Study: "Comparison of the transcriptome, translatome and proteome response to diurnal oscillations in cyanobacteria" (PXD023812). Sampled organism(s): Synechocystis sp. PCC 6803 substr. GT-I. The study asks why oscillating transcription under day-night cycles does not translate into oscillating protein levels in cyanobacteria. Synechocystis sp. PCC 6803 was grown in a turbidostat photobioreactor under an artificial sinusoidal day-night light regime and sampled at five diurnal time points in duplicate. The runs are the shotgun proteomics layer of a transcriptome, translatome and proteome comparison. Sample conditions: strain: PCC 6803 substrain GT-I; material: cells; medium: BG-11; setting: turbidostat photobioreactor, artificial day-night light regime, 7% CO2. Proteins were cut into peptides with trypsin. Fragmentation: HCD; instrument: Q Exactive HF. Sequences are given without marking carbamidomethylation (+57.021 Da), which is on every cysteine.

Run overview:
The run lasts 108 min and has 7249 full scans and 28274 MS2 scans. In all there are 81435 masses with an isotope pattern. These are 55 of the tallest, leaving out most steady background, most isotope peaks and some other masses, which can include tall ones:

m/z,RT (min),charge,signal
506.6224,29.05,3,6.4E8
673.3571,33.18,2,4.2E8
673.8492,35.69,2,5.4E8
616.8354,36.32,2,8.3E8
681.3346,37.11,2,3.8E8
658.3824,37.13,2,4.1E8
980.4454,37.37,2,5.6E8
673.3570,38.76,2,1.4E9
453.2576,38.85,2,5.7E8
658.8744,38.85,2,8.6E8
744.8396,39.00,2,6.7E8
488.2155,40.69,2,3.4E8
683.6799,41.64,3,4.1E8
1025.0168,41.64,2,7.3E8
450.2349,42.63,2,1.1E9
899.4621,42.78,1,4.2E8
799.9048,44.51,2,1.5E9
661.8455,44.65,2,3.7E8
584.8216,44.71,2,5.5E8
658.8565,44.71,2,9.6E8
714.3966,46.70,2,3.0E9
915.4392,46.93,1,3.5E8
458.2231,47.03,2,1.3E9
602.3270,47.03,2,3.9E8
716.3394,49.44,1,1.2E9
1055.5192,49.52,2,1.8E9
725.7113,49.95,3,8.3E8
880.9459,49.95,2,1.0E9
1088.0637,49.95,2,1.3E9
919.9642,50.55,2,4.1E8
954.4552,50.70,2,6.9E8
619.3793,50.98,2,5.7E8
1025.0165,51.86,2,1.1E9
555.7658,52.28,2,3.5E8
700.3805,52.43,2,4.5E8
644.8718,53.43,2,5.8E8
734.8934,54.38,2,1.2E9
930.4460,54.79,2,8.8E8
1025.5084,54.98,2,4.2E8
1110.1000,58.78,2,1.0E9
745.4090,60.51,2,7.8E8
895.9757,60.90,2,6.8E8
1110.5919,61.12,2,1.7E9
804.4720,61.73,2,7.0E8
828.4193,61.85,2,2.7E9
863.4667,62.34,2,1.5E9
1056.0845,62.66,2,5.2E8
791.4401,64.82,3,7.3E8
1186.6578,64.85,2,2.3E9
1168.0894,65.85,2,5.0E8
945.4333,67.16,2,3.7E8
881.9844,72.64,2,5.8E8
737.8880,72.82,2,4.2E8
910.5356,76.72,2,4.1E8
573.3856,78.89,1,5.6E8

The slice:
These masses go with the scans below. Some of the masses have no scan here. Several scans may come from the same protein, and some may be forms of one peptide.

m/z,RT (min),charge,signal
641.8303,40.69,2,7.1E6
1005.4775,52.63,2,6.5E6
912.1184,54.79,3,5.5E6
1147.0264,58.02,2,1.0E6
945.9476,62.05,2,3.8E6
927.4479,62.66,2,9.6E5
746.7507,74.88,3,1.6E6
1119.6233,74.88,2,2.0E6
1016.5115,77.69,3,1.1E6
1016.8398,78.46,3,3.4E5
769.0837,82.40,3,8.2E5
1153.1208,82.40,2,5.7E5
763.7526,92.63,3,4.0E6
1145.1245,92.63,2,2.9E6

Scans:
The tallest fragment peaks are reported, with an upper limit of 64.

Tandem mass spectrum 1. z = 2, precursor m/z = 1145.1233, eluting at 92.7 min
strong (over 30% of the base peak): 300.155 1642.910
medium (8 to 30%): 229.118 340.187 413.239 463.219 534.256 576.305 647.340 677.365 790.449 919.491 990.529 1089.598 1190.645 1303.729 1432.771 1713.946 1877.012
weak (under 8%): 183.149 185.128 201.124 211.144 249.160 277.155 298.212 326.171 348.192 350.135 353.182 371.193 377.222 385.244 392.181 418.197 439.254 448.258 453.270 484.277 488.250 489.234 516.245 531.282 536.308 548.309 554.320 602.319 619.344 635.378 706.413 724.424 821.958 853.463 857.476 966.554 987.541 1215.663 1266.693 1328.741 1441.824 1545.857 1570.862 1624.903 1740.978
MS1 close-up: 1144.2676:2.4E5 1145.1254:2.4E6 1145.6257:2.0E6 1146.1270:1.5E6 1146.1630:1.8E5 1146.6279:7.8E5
Peptide call: DLALYAPLELTVAELTQAMVK 99%
Annotation: y3+ 377.22, y4+ 448.26, y6+ 677.37, y7+ 790.45, y8+ 919.49, y9+ 990.53, y10+ 1089.60, y11+ 1190.65, y12+ 1303.73, y13+ 1432.77, y14+ 1545.86, y15+ 1642.91, y15++ 821.96, y17+ 1877.01, b2+ 229.12, b3+ 300.16, b4+ 413.24, b5+ 576.31, b6+ 647.34, b8+ 857.48, y15-H2O+ 1624.90, a2+ 201.12, a4+ 385.24, a5+ 548.31, a6+ 619.34, internal PL-CO 183.15, internal LA 185.13, internal PL 211.14, internal LY-CO 249.16, internal LY 277.16, internal LAL 298.21, internal PLE 340.19, internal ALY 348.19, internal PLEL 453.27, internal PLELT 554.32
Likely also present: MDSTLGLEIIEVVEQAAIASAK (2+), giving y10+ 987.54, y12+ 1215.66, y13+ 1328.74, y14+ 1441.82, y15+ 1570.86, y17+ 1740.98

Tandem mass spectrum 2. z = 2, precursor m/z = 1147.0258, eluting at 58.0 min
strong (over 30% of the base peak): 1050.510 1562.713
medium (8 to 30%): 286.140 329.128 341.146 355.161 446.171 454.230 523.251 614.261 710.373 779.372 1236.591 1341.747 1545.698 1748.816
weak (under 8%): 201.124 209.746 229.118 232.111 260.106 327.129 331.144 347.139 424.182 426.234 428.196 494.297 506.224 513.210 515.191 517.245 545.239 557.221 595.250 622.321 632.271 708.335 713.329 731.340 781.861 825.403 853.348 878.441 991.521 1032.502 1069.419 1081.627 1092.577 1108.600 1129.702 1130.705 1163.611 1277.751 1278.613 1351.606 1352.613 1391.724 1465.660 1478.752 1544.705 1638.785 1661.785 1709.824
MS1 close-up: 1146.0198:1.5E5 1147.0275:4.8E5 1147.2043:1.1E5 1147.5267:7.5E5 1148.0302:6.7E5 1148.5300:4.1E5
Peptide call: N[+0.9840]GICVSVPNDWPQDTDFTVK 98%
Annotation: y4+ 494.30, y6+ 710.37, y7+ 825.40, y9+ 1050.51, y10+ 1236.59, y11+ 1351.61, y12+ 1465.66, y13+ 1562.71, y13++ 781.86, y14+ 1661.79, y15+ 1748.82, b3+ 286.14, b4+ 446.17, b5+ 545.24, b6+ 632.27, b7+ 731.34, y9-H2O+ 1032.50, y13-H2O+ 1544.71, y13-NH3+ 1545.70, b6-H2O+ 614.26, b7-H2O+ 713.33, a5+ 517.25, internal TV 201.12, internal CV-CO 232.11, internal CV 260.11, internal PND 327.13, internal CVS-H2O 329.13, internal GIC 331.14, internal PQD 341.15, internal CVS 347.14, internal PNDW 513.21, internal PQDTD 557.22, y11+ 13C 1352.61

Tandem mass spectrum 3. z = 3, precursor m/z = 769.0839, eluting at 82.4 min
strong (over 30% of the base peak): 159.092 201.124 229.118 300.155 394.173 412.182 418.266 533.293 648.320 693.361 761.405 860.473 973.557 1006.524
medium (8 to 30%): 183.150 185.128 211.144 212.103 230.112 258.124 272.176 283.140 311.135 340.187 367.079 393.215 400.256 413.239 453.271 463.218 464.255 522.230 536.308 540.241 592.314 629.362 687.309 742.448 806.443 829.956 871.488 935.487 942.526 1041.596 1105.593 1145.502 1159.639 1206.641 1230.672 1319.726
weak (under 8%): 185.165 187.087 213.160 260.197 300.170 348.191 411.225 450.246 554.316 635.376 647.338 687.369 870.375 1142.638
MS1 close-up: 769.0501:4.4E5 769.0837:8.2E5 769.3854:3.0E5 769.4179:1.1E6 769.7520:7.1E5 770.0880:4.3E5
Compared with scan 1, the neutral mass is about 16.00 Da heavier. Recurring here: scan 1's b2+, b3+, b4+ and b6+. Moved by the same mass: scan 1's y3+ to 393.22, y4+ to 464.26, y6+ to 693.36, y7+ to 806.44, y8+ to 935.49.
Peptide call: DLALYAPLELTVAELTQAM[+15.9949]VK 99%
Annotation: y3+ 393.22, y4+ 464.26, y5+ 592.31, y6+ 693.36, y7+ 806.44, y8+ 935.49, y9+ 1006.52, y10+ 1105.59, y11+ 1206.64, y12+ 1319.73, y15++ 829.96, b2+ 229.12, b3+ 300.16, b4+ 413.24, b6+ 647.34, y4-CH4SO+ 400.26, y6-CH4SO+ 629.36, y7-CH4SO+ 742.45, y8-CH4SO+ 871.49, y9-CH4SO+ 942.53, y10-CH4SO+ 1041.60, y11-CH4SO+ 1142.64, a2+ 201.12, internal PLE 340.19, internal ALY 348.19, internal APLE 411.23, internal PLEL 453.27, internal PLELT 554.32

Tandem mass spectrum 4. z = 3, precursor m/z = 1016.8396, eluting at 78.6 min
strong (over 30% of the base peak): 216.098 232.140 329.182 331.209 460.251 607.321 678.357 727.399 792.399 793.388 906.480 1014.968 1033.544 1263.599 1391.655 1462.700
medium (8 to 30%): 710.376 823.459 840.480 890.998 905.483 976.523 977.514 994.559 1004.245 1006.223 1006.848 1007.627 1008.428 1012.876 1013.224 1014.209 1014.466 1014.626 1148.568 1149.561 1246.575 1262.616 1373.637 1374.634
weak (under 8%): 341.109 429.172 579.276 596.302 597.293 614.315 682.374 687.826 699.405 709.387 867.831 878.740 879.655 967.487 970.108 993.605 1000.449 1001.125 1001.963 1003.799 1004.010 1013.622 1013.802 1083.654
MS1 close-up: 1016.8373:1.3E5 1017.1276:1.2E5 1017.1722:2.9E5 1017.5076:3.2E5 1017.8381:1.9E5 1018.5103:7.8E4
Peptide call: TNLLDGLITAFANNQAQN[+0.9840]N[+0.9840]GALNAFEVGR 95%
Annotation: y2+ 232.14, y3+ 331.21, y4+ 460.25, y5+ 607.32, y6+ 678.36, y7+ 792.40, y8+ 905.48, y9+ 976.52, y10+ 1033.54, y11+ 1148.57, y12+ 1263.60, y13+ 1391.66, y14+ 1462.70, b2+ 216.10, b3+ 329.18, b6+ 614.32, b7+ 727.40, b8+ 840.48, y12-NH3+ 1246.58, y13-H2O+ 1373.64, y13-NH3+ 1374.63, b6-H2O+ 596.30, b6-NH3+ 597.29, b7-H2O+ 709.39, b7-NH3+ 710.38, b8-NH3+ 823.46, b10-H2O+ 994.56, a7+ 699.41, y8+ 13C 906.48, y11+ 13C 1149.56

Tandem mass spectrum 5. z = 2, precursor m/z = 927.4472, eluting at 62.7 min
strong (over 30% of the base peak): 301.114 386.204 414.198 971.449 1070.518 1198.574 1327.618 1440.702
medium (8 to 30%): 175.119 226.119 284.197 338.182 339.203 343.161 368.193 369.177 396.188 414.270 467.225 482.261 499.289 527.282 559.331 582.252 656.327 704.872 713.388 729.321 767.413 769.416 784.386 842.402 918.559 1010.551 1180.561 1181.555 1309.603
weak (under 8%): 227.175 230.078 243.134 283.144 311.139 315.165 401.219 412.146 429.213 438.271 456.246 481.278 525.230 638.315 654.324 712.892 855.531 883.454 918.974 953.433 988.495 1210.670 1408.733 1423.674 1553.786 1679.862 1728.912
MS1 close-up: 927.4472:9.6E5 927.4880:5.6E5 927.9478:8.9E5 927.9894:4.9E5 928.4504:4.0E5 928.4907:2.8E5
Peptide call: AGGDLLEQVELFDEYR 99%
Annotation: y1+ 175.12, y2+ 338.18, y3+ 467.23, y4+ 582.25, y5+ 729.32, y6+ 842.40, y7+ 971.45, y8+ 1070.52, y9+ 1198.57, y10+ 1327.62, y11+ 1440.70, y12+ 1553.79, b4+ 301.11, b5+ 414.20, b6+ 527.28, b7+ 656.33, b8+ 784.39, b9+ 883.45, y7-H2O+ 953.43, y9-H2O+ 1180.56, y9-NH3+ 1181.56, y10-H2O+ 1309.60, y11-NH3+ 1423.67, b5-H2O+ 396.19, b7-H2O+ 638.32, a5+ 386.20, a6+ 499.29, internal LL 227.18, internal GGD 230.08, internal LE 243.13, internal GGDL 343.16

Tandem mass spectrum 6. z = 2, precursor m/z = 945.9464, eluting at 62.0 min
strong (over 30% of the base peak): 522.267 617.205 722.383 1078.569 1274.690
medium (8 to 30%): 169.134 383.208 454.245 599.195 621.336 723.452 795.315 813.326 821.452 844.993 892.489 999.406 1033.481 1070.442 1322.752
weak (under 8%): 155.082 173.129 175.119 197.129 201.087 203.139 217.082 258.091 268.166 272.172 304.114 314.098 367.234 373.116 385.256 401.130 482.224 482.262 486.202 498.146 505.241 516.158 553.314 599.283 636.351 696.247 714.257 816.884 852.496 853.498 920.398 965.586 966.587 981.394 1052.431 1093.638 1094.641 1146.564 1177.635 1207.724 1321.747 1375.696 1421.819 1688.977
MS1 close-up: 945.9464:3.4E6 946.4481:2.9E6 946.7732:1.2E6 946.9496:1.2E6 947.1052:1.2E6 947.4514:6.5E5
Peptide call: [-17.0265]-QSDSDTPVWAVTVPSYR 99%
Annotation: y1+ 175.12, y4+ 522.27, y5+ 621.34, y6+ 722.38, y7+ 821.45, y8+ 892.49, y9+ 1078.57, y10+ 1177.64, y11+ 1274.69, b3+ 314.10, b4+ 401.13, b5+ 516.16, b6+ 617.21, b7+ 714.26, b8+ 813.33, b9+ 999.41, b10+ 1070.44, y4-NH3+ 505.24, b5-H2O+ 498.15, b6-H2O+ 599.20, b7-H2O+ 696.25, b8-H2O+ 795.32, b9-H2O+ 981.39, b10-H2O+ 1052.43, internal PV-CO 169.13, internal PV 197.13, internal DT 217.08, internal SDT 304.11, internal PVW 383.21, internal PVWA 454.25, internal PVWAV 553.31
Likely also present: TVPGIVDLQLEPQLPIR (2+), giving y3+ 385.26, y6+ 723.45, y7+ 852.50, y9+ 1093.64, y11+ 1321.75

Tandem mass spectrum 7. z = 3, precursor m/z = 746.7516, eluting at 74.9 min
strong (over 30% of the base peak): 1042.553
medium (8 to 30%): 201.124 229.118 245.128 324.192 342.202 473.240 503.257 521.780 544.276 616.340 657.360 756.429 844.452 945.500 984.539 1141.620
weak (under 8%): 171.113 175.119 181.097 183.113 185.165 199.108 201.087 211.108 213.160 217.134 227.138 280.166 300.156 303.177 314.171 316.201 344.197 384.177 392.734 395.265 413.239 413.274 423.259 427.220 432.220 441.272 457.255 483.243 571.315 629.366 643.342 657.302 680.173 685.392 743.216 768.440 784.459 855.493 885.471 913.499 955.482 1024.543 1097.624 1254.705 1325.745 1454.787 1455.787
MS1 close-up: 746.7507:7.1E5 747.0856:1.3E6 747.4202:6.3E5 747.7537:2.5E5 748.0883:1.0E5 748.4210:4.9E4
Peptide call: EVLVPFVEAIVPTVELAEQR 99%
Annotation: y1+ 175.12, y2+ 303.18, y3+ 432.22, y4+ 503.26, y5+ 616.34, y7+ 844.45, y8+ 945.50, y9+ 1042.55, y9++ 521.78, y10+ 1141.62, y10++ 571.32, y11+ 1254.71, y12+ 1325.75, y13+ 1454.79, b2+ 229.12, b3+ 342.20, b4+ 441.27, b6+ 685.39, b7+ 784.46, b8+ 913.50, b9+ 984.54, b10+ 1097.62, y9-H2O+ 1024.54, b2-H2O+ 211.11, b3-H2O+ 324.19, b4-H2O+ 423.26, a2+ 201.12, a4+ 413.27, internal PT-CO 171.11, internal PT-H2O 181.10, internal VL-CO 185.17, internal PT 199.11, internal EA 201.09, internal VL 213.16, internal PF-CO 217.13, internal PF 245.13, internal VEA 300.16, internal EAI 314.17, internal VPF 344.20, internal VEAI 413.24, internal PTVE 427.22, internal PFVE 473.24, internal PFVEA 544.28, internal PFVEAI 657.36, y13+ 13C 1455.79

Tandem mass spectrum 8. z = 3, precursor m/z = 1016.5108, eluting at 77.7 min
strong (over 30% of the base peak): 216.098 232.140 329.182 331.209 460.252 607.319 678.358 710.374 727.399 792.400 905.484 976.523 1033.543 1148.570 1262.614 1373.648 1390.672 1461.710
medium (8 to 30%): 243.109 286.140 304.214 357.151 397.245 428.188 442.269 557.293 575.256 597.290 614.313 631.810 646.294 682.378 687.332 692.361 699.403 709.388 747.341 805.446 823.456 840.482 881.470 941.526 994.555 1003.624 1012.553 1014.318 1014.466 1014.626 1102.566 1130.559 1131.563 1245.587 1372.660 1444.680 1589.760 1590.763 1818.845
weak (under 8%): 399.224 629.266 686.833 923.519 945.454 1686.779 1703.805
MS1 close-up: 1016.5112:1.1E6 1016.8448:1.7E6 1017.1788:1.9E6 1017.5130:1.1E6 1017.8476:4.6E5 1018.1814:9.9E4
Compared with scan 4, the neutral mass is about 0.99 Da lighter. Shared peaks include that scan's y4+, y5+, y6+, y7+, y8+, y9+, y10+ and y11+. Shifted by that mass: scan 4's y12+ to 1262.61, y13+ to 1390.67, y14+ to 1461.71.
Peptide call: TNLLDGLITAFANNQAQNN[+0.9840]GALNAFEVGR 99%
Annotation: y2+ 232.14, y3+ 331.21, y4+ 460.25, y5+ 607.32, y6+ 678.36, y7+ 792.40, y8+ 905.48, y9+ 976.52, y10+ 1033.54, y11+ 1148.57, y12+ 1262.61, y12++ 631.81, y13+ 1390.67, y14+ 1461.71, y15+ 1589.76, y16+ 1703.81, b2+ 216.10, b3+ 329.18, b4+ 442.27, b5+ 557.29, b6+ 614.31, b7+ 727.40, b8+ 840.48, b9+ 941.53, y11-H2O+ 1130.56, y12-NH3+ 1245.59, y13-H2O+ 1372.66, y13-NH3+ 1373.65, y13-H2O++ 686.83, y13-NH3++ 687.33, y14-NH3+ 1444.68, y16-NH3+ 1686.78, b6-NH3+ 597.29, b7-H2O+ 709.39, b7-NH3+ 710.37, b8-NH3+ 823.46, b9-H2O+ 923.52, b10-H2O+ 994.56, a7+ 699.40, internal NQ 243.11, internal LDG 286.14, internal NNQ 357.15, internal LLDG 399.22, internal ANNQ 428.19, y11-H2O+ 13C 1131.56, y15+ 13C 1590.76

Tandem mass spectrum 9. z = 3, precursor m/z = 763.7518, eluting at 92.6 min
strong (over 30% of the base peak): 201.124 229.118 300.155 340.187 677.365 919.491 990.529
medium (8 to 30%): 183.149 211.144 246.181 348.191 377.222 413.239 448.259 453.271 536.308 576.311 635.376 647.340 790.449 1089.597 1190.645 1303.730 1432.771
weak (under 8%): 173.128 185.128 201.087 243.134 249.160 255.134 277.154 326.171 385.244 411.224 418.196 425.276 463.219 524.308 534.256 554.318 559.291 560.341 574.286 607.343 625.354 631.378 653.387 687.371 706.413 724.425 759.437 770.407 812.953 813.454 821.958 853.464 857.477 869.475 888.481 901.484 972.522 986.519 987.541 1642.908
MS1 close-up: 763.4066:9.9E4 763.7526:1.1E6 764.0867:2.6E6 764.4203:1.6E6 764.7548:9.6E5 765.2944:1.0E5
The same neutral mass as scan 1, at another charge and at about the same time. Shared peaks include that scan's y8+, y9+, y10+, y11+, y12+, y13+, y15+ and y15++.
Peptide call: DLALYAPLELTVAELTQAMVK 99%
Annotation: y2+ 246.18, y3+ 377.22, y4+ 448.26, y6+ 677.37, y7+ 790.45, y8+ 919.49, y9+ 990.53, y10+ 1089.60, y11+ 1190.65, y12+ 1303.73, y13+ 1432.77, y15+ 1642.91, y15++ 821.96, b2+ 229.12, b3+ 300.16, b4+ 413.24, b6+ 647.34, b8+ 857.48, b9+ 986.52, y5-NH3+ 559.29, y8-H2O+ 901.48, y9-H2O+ 972.52, y15-H2O++ 812.95, a2+ 201.12, a4+ 385.24, internal PL-CO 183.15, internal LA 185.13, internal AE 201.09, internal PL 211.14, internal LE 243.13, internal LY-CO 249.16, internal LY 277.15, internal PLE 340.19, internal ALY 348.19, internal APLE 411.22, internal PLEL 453.27, internal PLELT 554.32, internal PLELTV 653.39, y15-H2O++ 13C 813.45
Likely also present: MDSTLGLEIIEVVEQAAIASAK (3+), giving y6+ 560.34, y7+ 631.38, y8+ 759.44, y9+ 888.48, y10+ 987.54

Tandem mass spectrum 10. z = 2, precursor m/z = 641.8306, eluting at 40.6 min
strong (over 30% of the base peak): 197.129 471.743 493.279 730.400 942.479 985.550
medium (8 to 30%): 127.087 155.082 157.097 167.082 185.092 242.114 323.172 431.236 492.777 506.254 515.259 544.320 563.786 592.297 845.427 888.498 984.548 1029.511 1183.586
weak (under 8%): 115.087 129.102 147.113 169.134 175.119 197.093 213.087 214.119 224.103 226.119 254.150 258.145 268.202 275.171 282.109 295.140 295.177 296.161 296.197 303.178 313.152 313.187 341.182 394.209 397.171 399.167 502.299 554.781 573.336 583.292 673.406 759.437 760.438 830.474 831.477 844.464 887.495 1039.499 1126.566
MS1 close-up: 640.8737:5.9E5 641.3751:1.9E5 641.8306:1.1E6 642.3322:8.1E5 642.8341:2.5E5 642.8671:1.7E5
Peptide call: VGPSPDWLQQR 99%
Annotation: y1+ 175.12, y2+ 303.18, y3+ 431.24, y4+ 544.32, y5+ 730.40, y6+ 845.43, y7+ 942.48, y7++ 471.74, y8+ 1029.51, y8++ 515.26, y9+ 1126.57, y9++ 563.79, y10+ 1183.59, y10++ 592.30, b2+ 157.10, b3+ 254.15, b4+ 341.18, y8-H2O++ 506.25, y9-H2O++ 554.78, y10-H2O++ 583.29, b4-H2O+ 323.17, a2+ 129.10, a4+ 313.19, internal GP-CO 127.09, internal GP 155.08, internal PS-H2O 167.08, internal PS 185.09, internal PD 213.09, internal GPS-H2O 224.10, internal GPS 242.11, internal PSPD 397.17, internal PDW 399.17

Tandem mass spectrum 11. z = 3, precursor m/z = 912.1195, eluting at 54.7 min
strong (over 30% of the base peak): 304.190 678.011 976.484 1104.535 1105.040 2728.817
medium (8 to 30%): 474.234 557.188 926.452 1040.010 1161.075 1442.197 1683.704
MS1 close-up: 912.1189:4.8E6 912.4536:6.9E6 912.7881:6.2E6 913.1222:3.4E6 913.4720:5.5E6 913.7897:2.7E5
Peptide call: AGGDLLEQVELFDEYRGQSVPAGQR 60%
Annotation: y16++ 926.45, y18++ 1040.01, y19++ 1104.54, y20++ 1161.08

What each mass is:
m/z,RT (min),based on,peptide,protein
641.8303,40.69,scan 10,VGPSPDWLQQR,pheT
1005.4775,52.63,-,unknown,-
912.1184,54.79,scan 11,AGGDLLEQVELFDEYRGQSVPAGQR (uncertain),"pheT, if the peptide is right"
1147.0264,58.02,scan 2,N[+0.9840]GICVSVPNDWPQDTDFTVK,Slr0398 protein (P74428)
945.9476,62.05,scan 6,[-17.0265]-QSDSDTPVWAVTVPSYR,pheT
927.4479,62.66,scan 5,AGGDLLEQVELFDEYR,pheT
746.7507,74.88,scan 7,EVLVPFVEAIVPTVELAEQR,rimM
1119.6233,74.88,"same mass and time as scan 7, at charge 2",EVLVPFVEAIVPTVELAEQR,rimM
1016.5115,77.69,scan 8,TNLLDGLITAFANNQAQNN[+0.9840]GALNAFEVGR,pheT
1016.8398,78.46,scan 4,TNLLDGLITAFANNQAQN[+0.9840]N[+0.9840]GALNAFEVGR,pheT
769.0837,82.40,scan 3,DLALYAPLELTVAELTQAM[+15.9949]VK,pheT
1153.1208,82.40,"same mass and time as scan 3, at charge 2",DLALYAPLELTVAELTQAM[+15.9949]VK,pheT
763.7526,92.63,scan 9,DLALYAPLELTVAELTQAMVK,pheT
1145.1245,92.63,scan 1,DLALYAPLELTVAELTQAMVK,pheT

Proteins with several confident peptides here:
- Scans 1, 3, 4, 5, 6, 8, 9 and 10: 5 peptides of Phenylalanine--tRNA ligase beta subunit (pheT, P74296). These scans cover residues 227-237, 454-470, 556-584 and 724-760 of its 810 residues. Scan 11 may belong here too.